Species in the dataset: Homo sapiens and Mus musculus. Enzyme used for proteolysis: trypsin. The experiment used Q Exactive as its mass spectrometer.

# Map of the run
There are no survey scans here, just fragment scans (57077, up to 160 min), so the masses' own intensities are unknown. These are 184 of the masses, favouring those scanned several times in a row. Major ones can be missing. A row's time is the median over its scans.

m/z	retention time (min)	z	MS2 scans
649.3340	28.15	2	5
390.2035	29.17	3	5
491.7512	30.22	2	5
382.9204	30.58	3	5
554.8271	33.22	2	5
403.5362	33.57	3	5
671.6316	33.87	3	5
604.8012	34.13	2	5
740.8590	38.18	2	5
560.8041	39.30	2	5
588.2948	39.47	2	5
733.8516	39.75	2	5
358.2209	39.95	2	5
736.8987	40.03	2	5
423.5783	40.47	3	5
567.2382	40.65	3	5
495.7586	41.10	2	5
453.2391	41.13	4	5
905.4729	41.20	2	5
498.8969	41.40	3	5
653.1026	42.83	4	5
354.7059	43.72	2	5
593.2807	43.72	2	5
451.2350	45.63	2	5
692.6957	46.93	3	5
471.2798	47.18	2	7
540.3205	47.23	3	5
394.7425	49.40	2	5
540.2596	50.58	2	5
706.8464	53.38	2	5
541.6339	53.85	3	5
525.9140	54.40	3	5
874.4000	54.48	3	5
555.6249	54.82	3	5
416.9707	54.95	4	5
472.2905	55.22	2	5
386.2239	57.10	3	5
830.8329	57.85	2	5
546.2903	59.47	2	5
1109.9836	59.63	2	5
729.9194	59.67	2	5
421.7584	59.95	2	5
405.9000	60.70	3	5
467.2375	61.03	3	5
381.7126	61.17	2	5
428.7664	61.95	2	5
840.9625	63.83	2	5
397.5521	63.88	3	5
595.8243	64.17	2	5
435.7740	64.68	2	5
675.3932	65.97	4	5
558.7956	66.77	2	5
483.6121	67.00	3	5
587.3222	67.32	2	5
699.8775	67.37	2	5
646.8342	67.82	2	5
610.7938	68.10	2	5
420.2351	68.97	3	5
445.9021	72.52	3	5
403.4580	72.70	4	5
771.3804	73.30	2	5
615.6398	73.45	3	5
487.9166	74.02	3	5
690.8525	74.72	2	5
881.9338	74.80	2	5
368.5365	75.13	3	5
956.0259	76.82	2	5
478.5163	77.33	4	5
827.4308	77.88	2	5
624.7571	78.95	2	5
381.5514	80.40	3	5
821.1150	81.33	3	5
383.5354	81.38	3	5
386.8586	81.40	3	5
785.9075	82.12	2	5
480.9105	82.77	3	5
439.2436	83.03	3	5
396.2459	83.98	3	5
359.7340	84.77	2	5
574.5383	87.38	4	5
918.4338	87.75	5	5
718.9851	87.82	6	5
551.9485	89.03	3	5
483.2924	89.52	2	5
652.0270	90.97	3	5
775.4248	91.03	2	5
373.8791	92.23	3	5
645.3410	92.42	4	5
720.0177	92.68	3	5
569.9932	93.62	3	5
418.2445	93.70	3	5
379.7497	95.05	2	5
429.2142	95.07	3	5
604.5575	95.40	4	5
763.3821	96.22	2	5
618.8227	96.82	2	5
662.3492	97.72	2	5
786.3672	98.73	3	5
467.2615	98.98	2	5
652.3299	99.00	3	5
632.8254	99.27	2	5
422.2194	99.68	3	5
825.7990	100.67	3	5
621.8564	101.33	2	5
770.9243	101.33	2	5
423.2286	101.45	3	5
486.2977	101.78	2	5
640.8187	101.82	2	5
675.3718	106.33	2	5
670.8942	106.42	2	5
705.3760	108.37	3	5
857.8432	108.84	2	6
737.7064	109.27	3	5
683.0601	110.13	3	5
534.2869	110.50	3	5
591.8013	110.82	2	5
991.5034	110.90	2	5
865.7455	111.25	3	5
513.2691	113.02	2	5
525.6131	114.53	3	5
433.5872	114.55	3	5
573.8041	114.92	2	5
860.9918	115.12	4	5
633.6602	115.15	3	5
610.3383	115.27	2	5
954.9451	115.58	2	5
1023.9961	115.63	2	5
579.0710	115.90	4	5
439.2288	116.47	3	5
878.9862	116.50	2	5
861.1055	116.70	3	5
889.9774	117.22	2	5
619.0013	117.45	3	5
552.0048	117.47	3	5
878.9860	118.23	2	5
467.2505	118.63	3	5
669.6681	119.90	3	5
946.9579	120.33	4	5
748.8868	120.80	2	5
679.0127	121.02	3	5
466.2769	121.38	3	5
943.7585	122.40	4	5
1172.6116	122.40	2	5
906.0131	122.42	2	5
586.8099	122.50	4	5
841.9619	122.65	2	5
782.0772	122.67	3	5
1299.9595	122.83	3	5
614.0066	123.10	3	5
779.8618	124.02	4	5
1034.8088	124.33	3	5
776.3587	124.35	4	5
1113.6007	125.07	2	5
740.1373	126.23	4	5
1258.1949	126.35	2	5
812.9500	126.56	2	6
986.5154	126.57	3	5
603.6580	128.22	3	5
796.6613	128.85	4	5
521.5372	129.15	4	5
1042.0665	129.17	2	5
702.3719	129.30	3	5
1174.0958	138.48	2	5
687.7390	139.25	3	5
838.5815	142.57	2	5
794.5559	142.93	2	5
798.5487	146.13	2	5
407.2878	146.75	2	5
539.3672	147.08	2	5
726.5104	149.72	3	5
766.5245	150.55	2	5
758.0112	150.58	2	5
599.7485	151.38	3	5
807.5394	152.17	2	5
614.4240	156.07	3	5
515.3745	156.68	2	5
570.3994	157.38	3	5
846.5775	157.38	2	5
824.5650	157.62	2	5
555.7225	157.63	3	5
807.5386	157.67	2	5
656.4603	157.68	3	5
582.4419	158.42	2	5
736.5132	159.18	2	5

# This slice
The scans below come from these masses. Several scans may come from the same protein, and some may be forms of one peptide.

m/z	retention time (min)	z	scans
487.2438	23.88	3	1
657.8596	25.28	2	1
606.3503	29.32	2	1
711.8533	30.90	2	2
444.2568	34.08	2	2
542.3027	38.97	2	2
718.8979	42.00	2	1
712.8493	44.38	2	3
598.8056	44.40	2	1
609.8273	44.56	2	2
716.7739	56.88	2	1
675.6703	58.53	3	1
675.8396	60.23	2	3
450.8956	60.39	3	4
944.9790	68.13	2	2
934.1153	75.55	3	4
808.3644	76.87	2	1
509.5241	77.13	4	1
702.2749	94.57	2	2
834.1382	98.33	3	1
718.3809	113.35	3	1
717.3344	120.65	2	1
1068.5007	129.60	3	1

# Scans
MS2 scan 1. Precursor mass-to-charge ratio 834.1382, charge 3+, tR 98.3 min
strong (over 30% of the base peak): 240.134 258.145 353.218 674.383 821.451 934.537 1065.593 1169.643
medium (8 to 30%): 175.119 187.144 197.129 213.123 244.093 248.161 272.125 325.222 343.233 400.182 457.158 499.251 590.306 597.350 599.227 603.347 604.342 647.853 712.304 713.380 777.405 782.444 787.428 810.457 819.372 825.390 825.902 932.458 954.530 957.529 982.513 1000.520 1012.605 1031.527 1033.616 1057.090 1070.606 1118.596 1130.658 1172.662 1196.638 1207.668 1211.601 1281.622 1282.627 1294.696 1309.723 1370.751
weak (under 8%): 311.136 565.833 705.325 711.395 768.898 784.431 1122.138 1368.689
Call: GVTIPYRPKPSSSPVIFAGGQLTK
Estimated probability: 90%
From: Poly(rC) binding protein 2 (Pcbp2, A0A2R8VI25, Mus musculus)
Matched peaks:
- 248.161: y2+
- 603.347: y6+
- 674.383: y7+
- 821.451: y8+
- 934.537: y9+
- 1033.616: y10+
- 1130.658: y11+
- 565.833: y11++
- 1065.593: y20++
- 1122.138: y21++
- 1172.662: y22++
- 258.145: b3+
- 1012.605: b9+
- 1370.751: b13+
- 343.233: y3-H2O+
- 1057.090: y20-NH3++
- 240.134: b3-H2O+
- 353.218: b4-H2O+
- 197.129: internal PV
- 272.125: internal PSS

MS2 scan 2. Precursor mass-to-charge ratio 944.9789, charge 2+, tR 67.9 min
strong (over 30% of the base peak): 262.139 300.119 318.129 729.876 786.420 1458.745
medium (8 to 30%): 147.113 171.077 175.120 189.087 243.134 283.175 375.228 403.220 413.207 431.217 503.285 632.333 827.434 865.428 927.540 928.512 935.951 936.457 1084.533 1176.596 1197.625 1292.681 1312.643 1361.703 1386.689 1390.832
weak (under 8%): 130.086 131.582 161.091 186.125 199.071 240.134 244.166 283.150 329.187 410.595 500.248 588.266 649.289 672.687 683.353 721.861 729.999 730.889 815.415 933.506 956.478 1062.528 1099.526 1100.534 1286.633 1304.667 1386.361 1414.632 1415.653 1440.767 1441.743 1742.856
Call: STELPGKNESTIEQIDK
Estimated probability: 99%
From: Tyrosine-protein phosphatase non-receptor type 12 (PTPN12, Q05209)
Matched peaks:
- 147.113: y1+
- 262.139: y2+
- 375.228: y3+
- 503.285: y4+
- 632.333: y5+
- 933.506: y8+
- 1062.528: y9+
- 1176.596: y10+
- 1304.667: y11+
- 1361.703: y12+
- 1458.745: y13+
- 729.876: y13++
- 786.420: y14++
- 189.087: b2+
- 318.129: b3+
- 431.217: b4+
- 827.434: b8+
- 956.478: b9+
- 1386.689: b13+
- 1742.856: b16+
- 130.086: y1-NH3+
- 1440.767: y13-H2O+
- 1441.743: y13-NH3+
- 171.077: b2-H2O+
- 300.119: b3-H2O+
- 413.207: b4-H2O+
- 161.091: a2+
- 403.220: a4+
- 936.457: precursor-NH3++
- 186.125: internal GK
- 243.134: internal EL

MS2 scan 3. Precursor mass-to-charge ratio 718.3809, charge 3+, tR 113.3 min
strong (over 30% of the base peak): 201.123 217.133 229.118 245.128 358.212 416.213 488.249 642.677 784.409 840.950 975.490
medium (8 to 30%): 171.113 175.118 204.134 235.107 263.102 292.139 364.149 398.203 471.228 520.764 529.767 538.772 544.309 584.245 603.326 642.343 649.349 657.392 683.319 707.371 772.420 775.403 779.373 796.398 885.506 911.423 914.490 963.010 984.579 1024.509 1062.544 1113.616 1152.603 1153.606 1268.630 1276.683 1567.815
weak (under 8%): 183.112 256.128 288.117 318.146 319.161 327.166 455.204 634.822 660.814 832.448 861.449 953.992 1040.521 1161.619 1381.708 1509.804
Call: VEPFLPGHYEVLDLKPN(deam)GK
Estimated probability: 99%
From: Asparagine synthetase [glutamine-hydrolyzing] (ASNS, P08243)
Matched peaks:
- 204.134: y2+
- 319.161: y3+
- 416.213: y4+
- 544.309: y5+
- 657.392: y6+
- 772.420: y7+
- 885.506: y8+
- 984.579: y9+
- 1113.616: y10+
- 1276.683: y11+
- 707.371: y12++
- 1567.815: y14+
- 784.409: y14++
- 840.950: y15++
- 914.490: y16++
- 963.010: y17++
- 642.343: y17+++
- 229.118: b2+
- 1040.521: b9+
- 520.764: b9++
- 1268.630: b11+
- 634.822: b11++
- 1381.708: b12+
- 398.203: y4-H2O+
- 775.403: y14-H2O++
- 201.123: a2+
- 217.133: internal PF-CO
- 245.128: internal PF
- 292.139: internal PGH
- 358.212: internal PFL
- 455.204: internal PGHY
- 584.245: internal PGHYE
- 649.349: internal PFLPGH
- 683.319: internal PGHYEV
- 642.677: y17+++ 13C

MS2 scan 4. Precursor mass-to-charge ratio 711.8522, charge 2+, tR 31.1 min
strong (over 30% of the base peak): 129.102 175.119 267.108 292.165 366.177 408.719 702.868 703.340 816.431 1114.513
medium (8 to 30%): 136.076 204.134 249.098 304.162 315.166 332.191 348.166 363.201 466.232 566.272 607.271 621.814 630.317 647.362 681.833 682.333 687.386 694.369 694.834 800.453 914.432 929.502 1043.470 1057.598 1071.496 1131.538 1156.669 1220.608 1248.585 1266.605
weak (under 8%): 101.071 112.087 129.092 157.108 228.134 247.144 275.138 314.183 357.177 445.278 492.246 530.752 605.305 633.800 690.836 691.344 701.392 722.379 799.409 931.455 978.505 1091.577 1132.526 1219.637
Call: YKAEDEVQRER
Estimated probability: 99%
From: Heat shock 70 kDa protein 1A (HSPA1A, P0DMV8)
Matched peaks:
- 175.119: y1+
- 304.162: y2+
- 687.386: y5+
- 816.431: y6+
- 408.719: y6++
- 931.455: y7+
- 466.232: y7++
- 530.752: y8++
- 1131.538: y9+
- 566.272: y9++
- 630.317: y10++
- 292.165: b2+
- 363.201: b3+
- 492.246: b4+
- 607.271: b5+
- 1248.585: b10+
- 157.108: y1-H2O+
- 799.409: y6-NH3+
- 914.432: y7-NH3+
- 1043.470: y8-NH3+
- 1114.513: y9-NH3+
- 275.138: b2-NH3+
- 703.340: precursor-NH3++
- 228.134: internal VQ
- 357.177: internal EVQ
- 101.071: imm Q
- 112.087: imm R-NH3
- 136.076: imm Y

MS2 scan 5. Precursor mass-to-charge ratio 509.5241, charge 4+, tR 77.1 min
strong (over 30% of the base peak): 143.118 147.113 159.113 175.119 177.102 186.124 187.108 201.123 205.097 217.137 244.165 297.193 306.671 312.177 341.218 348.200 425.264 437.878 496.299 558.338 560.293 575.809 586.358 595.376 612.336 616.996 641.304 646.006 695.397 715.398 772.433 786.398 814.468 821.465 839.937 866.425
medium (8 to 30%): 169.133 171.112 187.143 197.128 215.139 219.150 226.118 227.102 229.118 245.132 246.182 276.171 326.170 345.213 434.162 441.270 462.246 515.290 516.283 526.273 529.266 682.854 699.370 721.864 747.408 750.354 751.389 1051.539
Call: VSGLGEKVDVGKDQEFTVK
Estimated probability: 99%
From: Filamin-A (FLNA, P21333)
Matched peaks:
- 147.113: y1+
- 246.182: y2+
- 312.177: y5++
- 866.425: y7+
- 1051.539: y9+
- 526.273: y9++
- 575.809: y10++
- 682.854: y12++
- 839.937: y15++
- 560.293: y15+++
- 616.996: y17+++
- 646.006: y18+++
- 187.108: b2+
- 226.118: b3-H2O+
- 159.113: a2+
Likely interfering peptide: GFVEIQTPK (2+, m/z 509.78): b2+ 205.097, y2+ 244.165, y3+ 345.213, y5+ 586.358, y6+ 715.398, y7+ 814.468

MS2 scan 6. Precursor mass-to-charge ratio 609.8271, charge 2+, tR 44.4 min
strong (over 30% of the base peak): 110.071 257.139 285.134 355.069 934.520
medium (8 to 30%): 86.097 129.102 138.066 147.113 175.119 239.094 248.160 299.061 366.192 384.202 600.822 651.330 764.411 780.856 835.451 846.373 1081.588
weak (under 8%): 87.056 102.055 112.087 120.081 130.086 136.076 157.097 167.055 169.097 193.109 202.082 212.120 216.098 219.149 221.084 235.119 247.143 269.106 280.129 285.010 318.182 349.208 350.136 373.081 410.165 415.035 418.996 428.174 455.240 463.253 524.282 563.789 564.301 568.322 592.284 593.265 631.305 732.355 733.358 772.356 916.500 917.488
Call: HFVALSTNTTK
Estimated probability: 99%
From: Glucose-6-phosphate isomerase (GPI, P06744)
Matched peaks:
- 147.113: y1+
- 248.160: y2+
- 349.208: y3+
- 463.253: y4+
- 564.301: y5+
- 651.330: y6+
- 764.411: y7+
- 835.451: y8+
- 934.520: y9+
- 1081.588: y10+
- 285.134: b2+
- 384.202: b3+
- 455.240: b4+
- 568.322: b5+
- 129.102: y1-H2O+
- 130.086: y1-NH3+
- 917.488: y9-NH3+
- 366.192: b3-H2O+
- 257.139: a2+
- 600.822: precursor-H2O++
- 216.098: internal TN
- 219.149: internal FV-CO
- 247.143: internal FV
- 318.182: internal FVA
- 86.097: imm L/I
- 87.056: imm N
- 110.071: imm H
- 120.081: imm F

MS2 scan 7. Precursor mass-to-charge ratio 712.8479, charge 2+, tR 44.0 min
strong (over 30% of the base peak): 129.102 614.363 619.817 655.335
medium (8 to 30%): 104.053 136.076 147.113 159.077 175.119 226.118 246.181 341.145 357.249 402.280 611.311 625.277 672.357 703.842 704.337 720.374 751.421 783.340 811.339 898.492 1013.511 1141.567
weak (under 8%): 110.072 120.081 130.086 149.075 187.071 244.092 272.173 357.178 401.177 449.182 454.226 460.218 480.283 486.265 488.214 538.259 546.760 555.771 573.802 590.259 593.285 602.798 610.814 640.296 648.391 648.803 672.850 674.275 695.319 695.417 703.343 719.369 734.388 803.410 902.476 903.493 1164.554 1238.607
Call: DAPQDFHPDRVK
Estimated probability: 99%
From: Filamin-A (FLNA, P21333)
Matched peaks:
- 147.113: y1+
- 246.181: y2+
- 402.280: y3+
- 614.363: y5+
- 751.421: y6+
- 898.492: y7+
- 1013.511: y8+
- 1141.567: y9+
- 1238.607: y10+
- 619.817: y10++
- 655.335: y11++
- 187.071: b2+
- 674.275: b6+
- 811.339: b7+
- 590.259: b10++
- 129.102: y1-H2O+
- 130.086: y1-NH3+
- 734.388: y6-NH3+
- 610.814: y10-H2O++
- 611.311: y10-NH3++
- 159.077: a2+
- 783.340: a7+
- 703.842: precursor-H2O++
- 704.337: precursor-NH3++
- 226.118: internal PQ
- 244.092: internal QD
- 341.145: internal PQD
- 488.214: internal PQDF
- 110.072: imm H
- 120.081: imm F

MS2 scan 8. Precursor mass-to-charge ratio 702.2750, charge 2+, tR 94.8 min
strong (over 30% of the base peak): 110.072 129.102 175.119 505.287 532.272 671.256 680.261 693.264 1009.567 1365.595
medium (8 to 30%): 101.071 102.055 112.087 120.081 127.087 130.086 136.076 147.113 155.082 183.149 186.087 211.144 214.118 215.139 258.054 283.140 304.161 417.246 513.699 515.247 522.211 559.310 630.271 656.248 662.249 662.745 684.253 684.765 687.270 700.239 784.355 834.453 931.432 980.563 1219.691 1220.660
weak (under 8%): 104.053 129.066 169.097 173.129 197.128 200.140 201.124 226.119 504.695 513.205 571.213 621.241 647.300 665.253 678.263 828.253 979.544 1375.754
Call: none found

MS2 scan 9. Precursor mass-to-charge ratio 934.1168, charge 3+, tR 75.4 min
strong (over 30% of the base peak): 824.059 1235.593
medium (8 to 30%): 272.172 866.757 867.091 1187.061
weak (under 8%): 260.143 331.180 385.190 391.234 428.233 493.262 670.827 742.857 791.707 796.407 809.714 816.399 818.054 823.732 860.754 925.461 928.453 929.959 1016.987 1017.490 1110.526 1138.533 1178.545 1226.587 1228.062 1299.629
Call: AMKPPGGESSNLFGSPEEATPSSRPNR
Estimated probability: 90%
From: Jupiter microtubule associated homolog 2 (JPT2, Q9H910)
Matched peaks:
- 493.262: y9++
- 670.827: y12++
- 742.857: y14++
- 816.399: y15++
- 929.959: y17++
- 1016.987: y19++
- 1138.533: y22++
- 1187.061: y23++
- 1235.593: y24++
- 824.059: y24+++
- 1299.629: y25++
- 866.757: y25+++
- 331.180: b3+
- 428.233: b4+
- 796.407: y7-NH3+
- 1226.587: y11-NH3+
- 1178.545: y23-NH3++
- 928.453: precursor-NH3+++
- 867.091: y25+++ 13C
- 1017.490: y19++ 13C

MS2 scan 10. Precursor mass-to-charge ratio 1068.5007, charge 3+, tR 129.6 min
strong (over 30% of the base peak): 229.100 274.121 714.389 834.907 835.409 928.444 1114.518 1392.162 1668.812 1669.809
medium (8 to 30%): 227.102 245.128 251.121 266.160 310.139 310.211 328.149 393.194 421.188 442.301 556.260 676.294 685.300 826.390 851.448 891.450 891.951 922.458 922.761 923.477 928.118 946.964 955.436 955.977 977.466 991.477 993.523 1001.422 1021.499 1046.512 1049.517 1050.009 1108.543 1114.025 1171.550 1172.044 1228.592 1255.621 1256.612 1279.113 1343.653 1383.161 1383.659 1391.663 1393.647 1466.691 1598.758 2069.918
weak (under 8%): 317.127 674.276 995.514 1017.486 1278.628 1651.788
Call: AAMFPETLDEGMQ(deam)IPSTQFDAAHPTNVQR
Estimated probability: 50%
Runners-up: AAMFPETLDEGMQIPSTQ(deam)FDAAHPTNVQR (confidence 45%)
Same sequence; the site is what is uncertain.
From: Catenin beta-1 (CTNNB1, P35222)
Matched peaks (best match):
- 714.389: y6+
- 851.448: y7+
- 993.523: y9+
- 1108.543: y10+
- 1255.621: y11+
- 1383.659: y12+
- 1668.812: y15+
- 834.907: y15++
- 891.450: y16++
- 955.977: y17++
- 1021.499: y18++
- 1050.009: y19++
- 1114.518: y20++
- 1172.044: y21++
- 1228.592: y22++
- 1279.113: y23++
- 1392.162: y25++
- 977.466: y26+++
- 274.121: b3+
- 421.188: b4+
- 1466.691: y13-H2O+
- 1651.788: y15-NH3+
- 826.390: y15-NH3++
- 946.964: y17-H2O++
- 1383.161: y25-H2O++
- 393.194: a4+
- 227.102: internal PE
- 245.128: internal FP
- 310.139: internal PET-H2O
- 328.149: internal PET
- 556.260: internal PETLD
- 676.294: internal PSTQFD
- 685.300: internal PETLDE
- 835.409: y15++ 13C
- 891.951: y16++ 13C
- 1669.809: y15+ 13C

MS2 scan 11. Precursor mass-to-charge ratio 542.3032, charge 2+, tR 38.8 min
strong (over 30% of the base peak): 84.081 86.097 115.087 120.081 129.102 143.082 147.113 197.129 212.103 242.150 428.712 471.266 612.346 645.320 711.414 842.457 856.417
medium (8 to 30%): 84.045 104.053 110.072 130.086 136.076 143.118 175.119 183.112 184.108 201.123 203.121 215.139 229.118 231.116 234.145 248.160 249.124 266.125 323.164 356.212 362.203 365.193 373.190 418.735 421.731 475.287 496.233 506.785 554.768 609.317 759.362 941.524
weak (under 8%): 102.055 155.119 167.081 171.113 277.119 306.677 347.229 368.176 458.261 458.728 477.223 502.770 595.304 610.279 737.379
Call: AAVMVHQLSK
Estimated probability: 99%
From: Catenin beta-1 (CTNNB1, P35222)
Matched peaks:
- 147.113: y1+
- 234.145: y2+
- 347.229: y3+
- 475.287: y4+
- 612.346: y5+
- 306.677: y5++
- 711.414: y6+
- 356.212: y6++
- 842.457: y7+
- 421.731: y7++
- 941.524: y8+
- 471.266: y8++
- 506.785: y9++
- 143.082: b2+
- 242.150: b3+
- 373.190: b4+
- 609.317: b6+
- 737.379: b7+
- 129.102: y1-H2O+
- 130.086: y1-NH3+
- 458.261: y4-NH3+
- 115.087: a2+
- 143.118: internal AV-CO
- 171.113: internal AV
- 183.112: internal LS-H2O
- 201.123: internal LS
- 203.121: internal VM-CO
- 231.116: internal VM
- 266.125: internal HQ
- 365.193: internal VHQ
- 368.176: internal MVH
- 496.233: internal MVHQ
- 84.045: imm Q-NH3
- 84.081: imm K-NH3
- 86.097: imm L/I
- 104.053: imm M
- 110.072: imm H

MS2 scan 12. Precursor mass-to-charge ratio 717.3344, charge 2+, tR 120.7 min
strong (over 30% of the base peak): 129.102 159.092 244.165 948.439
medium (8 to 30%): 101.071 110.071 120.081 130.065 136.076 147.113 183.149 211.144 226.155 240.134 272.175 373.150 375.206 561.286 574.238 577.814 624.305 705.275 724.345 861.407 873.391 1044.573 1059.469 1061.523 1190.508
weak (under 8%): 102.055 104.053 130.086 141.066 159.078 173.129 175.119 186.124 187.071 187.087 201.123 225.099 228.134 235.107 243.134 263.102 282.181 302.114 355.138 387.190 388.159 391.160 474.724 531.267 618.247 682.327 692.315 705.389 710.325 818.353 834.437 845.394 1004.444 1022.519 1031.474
Call: ADWLSHYWMPK
Estimated probability: 99%
From: Asparagine synthetase [glutamine-hydrolyzing] (ASNS, P08243)
Matched peaks:
- 147.113: y1+
- 244.165: y2+
- 375.206: y3+
- 561.286: y4+
- 724.345: y5+
- 861.407: y6+
- 948.439: y7+
- 474.724: y7++
- 1061.523: y8+
- 531.267: y8++
- 624.305: y9++
- 187.071: b2+
- 373.150: b3+
- 710.325: b6+
- 873.391: b7+
- 1059.469: b8+
- 1190.508: b9+
- 129.102: y1-H2O+
- 130.086: y1-NH3+
- 226.155: y2-H2O+
- 355.138: b3-H2O+
- 692.315: b6-H2O+
- 159.078: a2+
- 682.327: a6+
- 845.394: a7+
- 1031.474: a8+
- 173.129: internal LS-CO
- 201.123: internal LS
- 225.099: internal SH
- 302.114: internal DW
- 388.159: internal SHY
- 574.238: internal SHYW
- 618.247: internal HYWM
- 104.053: imm M
- 110.071: imm H
- 136.076: imm Y
- 159.092: imm W

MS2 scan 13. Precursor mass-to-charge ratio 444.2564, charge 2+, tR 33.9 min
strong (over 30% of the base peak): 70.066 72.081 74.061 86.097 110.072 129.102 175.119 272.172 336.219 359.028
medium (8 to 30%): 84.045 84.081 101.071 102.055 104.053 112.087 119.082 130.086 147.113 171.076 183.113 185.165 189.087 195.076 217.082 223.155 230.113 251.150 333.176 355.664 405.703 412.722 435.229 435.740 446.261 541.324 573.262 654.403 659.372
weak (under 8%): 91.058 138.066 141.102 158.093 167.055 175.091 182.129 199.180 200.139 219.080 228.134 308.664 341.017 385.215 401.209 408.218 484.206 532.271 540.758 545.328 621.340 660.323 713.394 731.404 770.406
Call: SELNLRR
Estimated probability: 30%
From: Glucose-6-phosphate isomerase (GPI, P06744), if the peptide is right
Matched peaks:
- 175.119: y1+
- 336.219: y5++
- 217.082: b2+
- 713.394: b6+
- 158.093: y1-NH3+
- 541.324: y4-NH3+
- 654.403: y5-NH3+
- 189.087: a2+
- 435.740: precursor-NH3++
- 84.045: imm E-H2O
- 86.097: imm L/I
- 102.055: imm E
- 112.087: imm R-NH3
Likely interfering peptide: TQNVLGEK (2+, m/z 444.74): y1+ 147.113, b2+ 230.113, y3+ 333.176, y4+ 446.261, y5+ 545.328, y6+ 659.372

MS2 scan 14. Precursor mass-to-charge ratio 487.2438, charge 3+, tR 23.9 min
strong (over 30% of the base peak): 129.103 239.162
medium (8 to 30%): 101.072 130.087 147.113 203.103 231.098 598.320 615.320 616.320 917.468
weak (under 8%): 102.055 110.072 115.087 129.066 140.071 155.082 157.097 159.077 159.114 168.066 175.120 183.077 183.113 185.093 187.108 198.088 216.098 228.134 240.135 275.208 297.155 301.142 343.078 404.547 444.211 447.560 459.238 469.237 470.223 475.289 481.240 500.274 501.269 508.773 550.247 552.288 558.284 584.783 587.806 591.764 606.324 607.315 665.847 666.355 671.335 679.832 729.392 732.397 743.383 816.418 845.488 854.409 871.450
Call: TETEKQHMNTIK
Estimated probability: 99%
From: Coiled-coil domain-containing protein 186 (CCDC186, Q7Z3E2)
Matched peaks:
- 147.113: y1+
- 475.289: y4+
- 606.324: y5+
- 743.383: y6+
- 871.450: y7+
- 500.274: y8++
- 615.320: y10++
- 679.832: y11++
- 231.098: b2+
- 854.409: b7+
- 550.247: b9++
- 129.103: y1-H2O+
- 130.087: y1-NH3+
- 671.335: y11-NH3++
- 591.764: b10-H2O++
- 203.103: a2+
- 481.240: precursor-H2O+++
- 101.072: imm Q
- 102.055: imm E
- 110.072: imm H
Likely interfering peptide: GAVGASVTSSTHEKK (3+, m/z 486.92): b2+ 129.066, b3+ 228.134, y2+ 275.208, y6+ 729.392, y7+ 816.418, y8+ 917.468

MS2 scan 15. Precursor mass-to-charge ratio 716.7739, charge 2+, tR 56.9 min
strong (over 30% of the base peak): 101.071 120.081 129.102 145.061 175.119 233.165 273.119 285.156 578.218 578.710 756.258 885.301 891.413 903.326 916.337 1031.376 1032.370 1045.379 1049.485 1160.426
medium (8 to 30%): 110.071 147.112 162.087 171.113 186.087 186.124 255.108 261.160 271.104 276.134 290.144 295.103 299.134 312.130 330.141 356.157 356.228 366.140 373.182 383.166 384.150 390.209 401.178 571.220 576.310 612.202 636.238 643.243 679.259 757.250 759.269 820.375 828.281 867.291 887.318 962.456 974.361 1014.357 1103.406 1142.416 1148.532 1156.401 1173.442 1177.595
Call: unknown
Several fragments fit a peptide of similar m/z: VANVSAAEDSVSQR (2+, m/z 716.86): b2+ 171.113, y1+ 175.119, b3+ 285.156, y3+ 390.209, y5+ 576.310, y7+ 820.375, y8+ 891.413, y9+ 962.456, y10+ 1049.485

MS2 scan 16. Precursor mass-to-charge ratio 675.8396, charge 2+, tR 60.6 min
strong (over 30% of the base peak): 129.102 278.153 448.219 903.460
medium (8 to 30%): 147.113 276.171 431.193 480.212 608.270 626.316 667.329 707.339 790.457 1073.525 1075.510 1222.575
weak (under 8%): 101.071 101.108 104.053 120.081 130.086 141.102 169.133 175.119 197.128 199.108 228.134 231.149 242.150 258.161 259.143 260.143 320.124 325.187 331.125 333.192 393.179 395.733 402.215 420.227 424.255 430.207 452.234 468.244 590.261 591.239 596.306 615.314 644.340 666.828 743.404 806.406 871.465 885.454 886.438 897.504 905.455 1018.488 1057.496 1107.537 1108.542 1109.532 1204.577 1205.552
Call: KFGDPVVQSDMK
Estimated probability: 99%
From: Heat shock 70 kDa protein 1A (HSPA1A, P0DMV8)
Matched peaks:
- 147.113: y1+
- 278.153: y2+
- 393.179: y3+
- 480.212: y4+
- 608.270: y5+
- 707.339: y6+
- 806.406: y7+
- 903.460: y8+
- 452.234: y8++
- 1018.488: y9+
- 1075.510: y10+
- 1222.575: y11+
- 276.171: b2+
- 333.192: b3+
- 448.219: b4+
- 644.340: b6+
- 743.404: b7+
- 871.465: b8+
- 1073.525: b10+
- 1204.577: b11+
- 129.102: y1-H2O+
- 130.086: y1-NH3+
- 260.143: y2-H2O+
- 590.261: y5-H2O+
- 591.239: y5-NH3+
- 885.454: y8-H2O+
- 886.438: y8-NH3+
- 1057.496: y10-H2O+
- 1205.552: y11-NH3+
- 258.161: b2-H2O+
- 259.143: b2-NH3+
- 430.207: b4-H2O+
- 431.193: b4-NH3+
- 101.108: a1+
- 420.227: a4+
- 666.828: precursor-H2O++
- 667.329: precursor-NH3++
- 169.133: internal PV-CO
- 197.128: internal PV
- 228.134: internal VQ
- 320.124: internal FGD
- 331.125: internal QSD
- 424.255: internal PVVQ
- 626.316: internal PVVQSD
- 101.071: imm Q
- 104.053: imm M
- 120.081: imm F

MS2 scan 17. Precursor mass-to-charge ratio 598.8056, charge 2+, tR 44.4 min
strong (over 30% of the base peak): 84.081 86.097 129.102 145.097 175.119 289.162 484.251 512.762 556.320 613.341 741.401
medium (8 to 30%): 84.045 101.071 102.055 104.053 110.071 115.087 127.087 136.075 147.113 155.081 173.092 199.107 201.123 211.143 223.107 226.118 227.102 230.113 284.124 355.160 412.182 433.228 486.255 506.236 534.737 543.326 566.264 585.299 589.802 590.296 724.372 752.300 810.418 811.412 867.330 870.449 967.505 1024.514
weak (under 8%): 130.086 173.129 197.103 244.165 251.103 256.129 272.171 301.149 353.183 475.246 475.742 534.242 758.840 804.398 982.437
Call: TAGPEQGPGLGGR
Estimated probability: 99%
From: Nucleolar MIF4G domain-containing protein 1 (NOM1, Q5C9Z4)
Matched peaks:
- 175.119: y1+
- 289.162: y3+
- 556.320: y6+
- 613.341: y7+
- 741.401: y8+
- 870.449: y9+
- 484.251: y10++
- 1024.514: y11+
- 512.762: y11++
- 173.092: b2+
- 230.113: b3+
- 724.372: y8-NH3+
- 475.246: y10-H2O++
- 475.742: y10-NH3++
- 155.081: b2-H2O+
- 145.097: a2+
- 589.802: precursor-H2O++
- 590.296: precursor-NH3++
- 199.107: internal PE-CO
- 226.118: internal AGP
- 227.102: internal PE
- 284.124: internal GPE
- 355.160: internal PEQ
- 412.182: internal GPEQ
- 84.045: imm E-H2O
- 86.097: imm L/I
- 101.071: imm Q
- 102.055: imm E

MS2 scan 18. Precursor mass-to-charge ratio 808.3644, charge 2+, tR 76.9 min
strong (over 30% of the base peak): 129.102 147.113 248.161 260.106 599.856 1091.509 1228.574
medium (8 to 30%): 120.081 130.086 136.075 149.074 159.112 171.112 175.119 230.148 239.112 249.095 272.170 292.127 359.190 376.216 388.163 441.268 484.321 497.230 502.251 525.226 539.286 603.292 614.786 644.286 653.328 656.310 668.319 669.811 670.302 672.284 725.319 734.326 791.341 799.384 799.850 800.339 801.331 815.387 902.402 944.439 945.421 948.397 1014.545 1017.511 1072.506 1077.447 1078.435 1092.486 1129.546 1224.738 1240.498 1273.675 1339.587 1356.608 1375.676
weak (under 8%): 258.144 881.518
Call: MQQHFEFEYQTK
Estimated probability: 99%
From: Asparagine synthetase [glutamine-hydrolyzing] (ASNS, P08243)
Matched peaks:
- 147.113: y1+
- 248.161: y2+
- 376.216: y3+
- 539.286: y4+
- 668.319: y5+
- 815.387: y6+
- 944.439: y7+
- 1091.509: y8+
- 1228.574: y9+
- 614.786: y9++
- 1356.608: y10+
- 260.106: b2+
- 388.163: b3+
- 525.226: b4+
- 672.284: b5+
- 801.331: b6+
- 948.397: b7+
- 1077.447: b8+
- 1240.498: b9+
- 129.102: y1-H2O+
- 130.086: y1-NH3+
- 230.148: y2-H2O+
- 359.190: y3-NH3+
- 1339.587: y10-NH3+
- 669.811: y10-H2O++
- 670.302: y10-NH3++
- 734.326: y11-NH3++
- 497.230: a4+
- 799.850: precursor-NH3++
- 292.127: internal YQ
- 120.081: imm F
- 136.075: imm Y

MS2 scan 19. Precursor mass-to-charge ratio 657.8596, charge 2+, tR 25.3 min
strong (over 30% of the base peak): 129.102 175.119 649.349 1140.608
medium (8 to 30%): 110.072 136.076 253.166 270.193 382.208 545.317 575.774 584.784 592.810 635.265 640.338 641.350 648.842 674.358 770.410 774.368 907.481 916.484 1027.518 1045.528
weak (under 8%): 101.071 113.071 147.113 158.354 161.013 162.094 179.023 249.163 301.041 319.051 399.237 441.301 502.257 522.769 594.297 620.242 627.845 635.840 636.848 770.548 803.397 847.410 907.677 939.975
Call: LREIEENQKR
Estimated probability: 99%
From: Structural maintenance of chromosomes protein 1A (SMC1A, Q14683)
Matched peaks:
- 175.119: y1+
- 545.317: y4+
- 674.358: y5+
- 803.397: y6+
- 916.484: y7+
- 1045.528: y8+
- 270.193: b2+
- 399.237: b3+
- 770.410: b6+
- 1140.608: b9+
- 1027.518: y8-H2O+
- 592.810: y9-NH3++
- 253.166: b2-NH3+
- 382.208: b3-NH3+
- 649.349: precursor-NH3++
- 101.071: imm Q

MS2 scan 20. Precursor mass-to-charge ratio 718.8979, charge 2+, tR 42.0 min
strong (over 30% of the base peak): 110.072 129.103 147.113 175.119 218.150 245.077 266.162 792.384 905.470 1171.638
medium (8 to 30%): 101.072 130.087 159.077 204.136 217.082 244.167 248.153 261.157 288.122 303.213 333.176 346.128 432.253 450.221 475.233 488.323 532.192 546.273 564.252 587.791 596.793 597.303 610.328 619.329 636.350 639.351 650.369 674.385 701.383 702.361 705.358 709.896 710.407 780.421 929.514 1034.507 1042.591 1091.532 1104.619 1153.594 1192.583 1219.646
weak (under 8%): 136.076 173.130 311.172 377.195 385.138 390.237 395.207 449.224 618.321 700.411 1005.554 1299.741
Call: HKELQQQLVDAK
Estimated probability: 99%
From: Gamma-taxilin (TXLNG, Q9NUQ3)
Matched peaks:
- 147.113: y1+
- 218.150: y2+
- 333.176: y3+
- 432.253: y4+
- 929.514: y8+
- 1042.591: y9+
- 1171.638: y10+
- 1299.741: y11+
- 650.369: y11++
- 266.162: b2+
- 395.207: b3+
- 636.350: b5+
- 1005.554: b8+
- 1104.619: b9+
- 1219.646: b10+
- 610.328: b10++
- 129.103: y1-H2O+
- 130.087: y1-NH3+
- 248.153: b2-H2O+
- 377.195: b3-H2O+
- 619.329: b5-NH3+
- 709.896: precursor-H2O++
- 101.072: imm Q
- 110.072: imm H
Likely interfering peptide: DETGELSSADEKR (2+, m/z 718.83): y1+ 175.119, b2+ 245.077, y2+ 303.213, b3+ 346.128, b5+ 532.192, y5+ 618.321, y6+ 705.358, y7+ 792.384, y8+ 905.470, y10+ 1091.532, y11+ 1192.583

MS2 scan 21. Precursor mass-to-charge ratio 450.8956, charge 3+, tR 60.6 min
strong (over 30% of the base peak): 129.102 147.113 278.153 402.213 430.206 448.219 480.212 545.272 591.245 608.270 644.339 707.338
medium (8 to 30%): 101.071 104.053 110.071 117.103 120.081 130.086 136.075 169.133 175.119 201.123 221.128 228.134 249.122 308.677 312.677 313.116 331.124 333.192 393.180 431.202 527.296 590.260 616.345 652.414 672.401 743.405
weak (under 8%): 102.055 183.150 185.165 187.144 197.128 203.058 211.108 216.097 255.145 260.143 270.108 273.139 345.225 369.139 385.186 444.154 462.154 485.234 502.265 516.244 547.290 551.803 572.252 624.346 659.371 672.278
The same neutral mass as scan 16, in a different charge state and at about the same time. The peaks in common include scan 16's b6+, b7+, y1+, y2+, y3+, y4+, y5+ and y6+.
Call: KFGDPVVQSDMK
Estimated probability: 99%
From: Heat shock 70 kDa protein 1A (HSPA1A, P0DMV8)
Matched peaks:
- 147.113: y1+
- 278.153: y2+
- 393.180: y3+
- 480.212: y4+
- 608.270: y5+
- 707.338: y6+
- 333.192: b3+
- 448.219: b4+
- 545.272: b5+
- 273.139: b5++
- 644.339: b6+
- 743.405: b7+
- 129.102: y1-H2O+
- 130.086: y1-NH3+
- 260.143: y2-H2O+
- 590.260: y5-H2O+
- 591.245: y5-NH3+
- 430.206: b4-H2O+
- 216.097: b4-NH3++
- 616.345: a6+
- 169.133: internal PV-CO
- 197.128: internal PV
- 228.134: internal VQ
- 270.108: internal GDP
- 313.116: internal QSD-H2O
- 331.124: internal QSD
- 101.071: imm Q
- 104.053: imm M
- 120.081: imm F

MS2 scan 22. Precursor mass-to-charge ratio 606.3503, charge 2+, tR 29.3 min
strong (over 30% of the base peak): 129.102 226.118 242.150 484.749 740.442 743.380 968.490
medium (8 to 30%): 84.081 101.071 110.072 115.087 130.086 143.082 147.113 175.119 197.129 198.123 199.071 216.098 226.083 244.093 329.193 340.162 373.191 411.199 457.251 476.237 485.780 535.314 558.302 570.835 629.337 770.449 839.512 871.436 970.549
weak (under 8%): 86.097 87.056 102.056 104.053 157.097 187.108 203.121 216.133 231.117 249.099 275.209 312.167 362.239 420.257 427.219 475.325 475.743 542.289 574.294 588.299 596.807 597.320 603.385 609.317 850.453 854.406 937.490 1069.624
Compared with scan 11, the neutral mass is about 128.09 Da heavier. Shared peaks include that scan's b2+, b3+, b4+, b6+ and y1+. Shifted by that mass: scan 11's y2+ to 362.239 (y3+ here), y3+ to 475.325 (y4+ here), y4+ to 603.385 (y5+ here), y5+ to 740.442 (y6+ here), y6+ to 839.512 (y7+ here).
Call: AAVMVHQLSKK
Estimated probability: 99%
From: Catenin beta-1 (CTNNB1, P35222)
Matched peaks:
- 147.113: y1+
- 275.209: y2+
- 362.239: y3+
- 475.325: y4+
- 603.385: y5+
- 740.442: y6+
- 839.512: y7+
- 420.257: y7++
- 970.549: y8+
- 485.780: y8++
- 1069.624: y9+
- 535.314: y9++
- 570.835: y10++
- 143.082: b2+
- 242.150: b3+
- 373.191: b4+
- 609.317: b6+
- 850.453: b8+
- 937.490: b9+
- 129.102: y1-H2O+
- 130.086: y1-NH3+
- 115.087: a2+
- 84.081: imm K-NH3
- 86.097: imm L/I
- 101.071: imm Q
- 104.053: imm M
- 110.072: imm H
Likely interfering peptide: NEPQNATGAPGR (2+, m/z 606.29): y1+ 175.119, b2+ 244.093, y3+ 329.193, y5+ 457.251, y6+ 558.302, y7+ 629.337, y8+ 743.380, y9+ 871.436, y10+ 968.490

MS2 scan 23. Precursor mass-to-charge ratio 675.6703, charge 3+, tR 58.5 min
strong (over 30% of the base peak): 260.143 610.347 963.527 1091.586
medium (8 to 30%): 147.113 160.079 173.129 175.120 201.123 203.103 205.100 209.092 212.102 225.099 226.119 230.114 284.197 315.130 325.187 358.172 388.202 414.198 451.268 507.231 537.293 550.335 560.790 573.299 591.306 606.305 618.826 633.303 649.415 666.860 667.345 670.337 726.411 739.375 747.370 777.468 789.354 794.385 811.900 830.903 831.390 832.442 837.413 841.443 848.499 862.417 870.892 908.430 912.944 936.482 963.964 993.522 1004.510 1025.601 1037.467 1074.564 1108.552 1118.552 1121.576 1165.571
Call: VTTTENTIKENSTVMSNR
Estimated probability: 99%
From: Very large A-kinase anchor protein (CRYBG3, Q68DQ2)
Matched peaks:
- 175.120: y1+
- 507.231: y4+
- 606.305: y5+
- 794.385: y7+
- 908.430: y8+
- 1037.467: y9+
- 1165.571: y10+
- 747.370: y13++
- 811.900: y14++
- 862.417: y15++
- 912.944: y16++
- 201.123: b2+
- 173.129: a2+

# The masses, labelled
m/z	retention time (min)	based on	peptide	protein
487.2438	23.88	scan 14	TETEKQHMNTIK	CCDC186
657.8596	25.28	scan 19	LREIEENQKR	SMC1A
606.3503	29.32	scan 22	AAVMVHQLSKK	CTNNB1
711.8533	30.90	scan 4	YKAEDEVQRER	HSPA1A
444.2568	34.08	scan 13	SELNLRR (only a guess)	GPI, if the peptide is right
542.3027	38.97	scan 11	AAVMVHQLSK	CTNNB1
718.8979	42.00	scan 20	HKELQQQLVDAK	TXLNG
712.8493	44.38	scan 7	DAPQDFHPDRVK	FLNA
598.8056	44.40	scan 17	TAGPEQGPGLGGR	NOM1
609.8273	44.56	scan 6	HFVALSTNTTK	GPI
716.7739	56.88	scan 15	no label	-
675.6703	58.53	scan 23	VTTTENTIKENSTVMSNR	CRYBG3
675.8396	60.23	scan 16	KFGDPVVQSDMK	HSPA1A
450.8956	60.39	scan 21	KFGDPVVQSDMK	HSPA1A
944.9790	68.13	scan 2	STELPGKNESTIEQIDK	PTPN12
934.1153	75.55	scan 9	AMKPPGGESSNLFGSPEEATPSSRPNR	JPT2
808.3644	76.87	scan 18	MQQHFEFEYQTK	ASNS
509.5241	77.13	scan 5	VSGLGEKVDVGKDQEFTVK	FLNA
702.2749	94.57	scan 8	no label	-
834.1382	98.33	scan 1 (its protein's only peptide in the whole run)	GVTIPYRPKPSSSPVIFAGGQLTK	Pcbp2 (rests on one peptide)
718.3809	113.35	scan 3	VEPFLPGHYEVLDLKPN(deam)GK	ASNS
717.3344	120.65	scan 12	ADWLSHYWMPK	ASNS
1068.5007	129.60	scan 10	AAMFPETLDEGMQ(deam)IPSTQFDAAHPTNVQR (site uncertain)	CTNNB1

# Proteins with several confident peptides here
- Scans 3, 12 and 18: 3 peptides of Asparagine synthetase [glutamine-hydrolyzing] (ASNS, P08243). These scans cover residues 84-95, 177-195 and 530-540 of its 561 residues.
- Scans 4, 16 and 21: 2 peptides of Heat shock 70 kDa protein 1A (HSPA1A, P0DMV8). These scans cover residues 77-88 and 525-535 of its 641 residues.
- Scans 5 and 7: 2 peptides of Filamin-A (FLNA, P21333). These scans cover residues 665-676 and 976-994 of its 2647 residues.
- Scans 10, 11 and 22: 3 peptides of Catenin beta-1 (CTNNB1, P35222). These scans cover residues 96-124 and 171-181 of its 781 residues.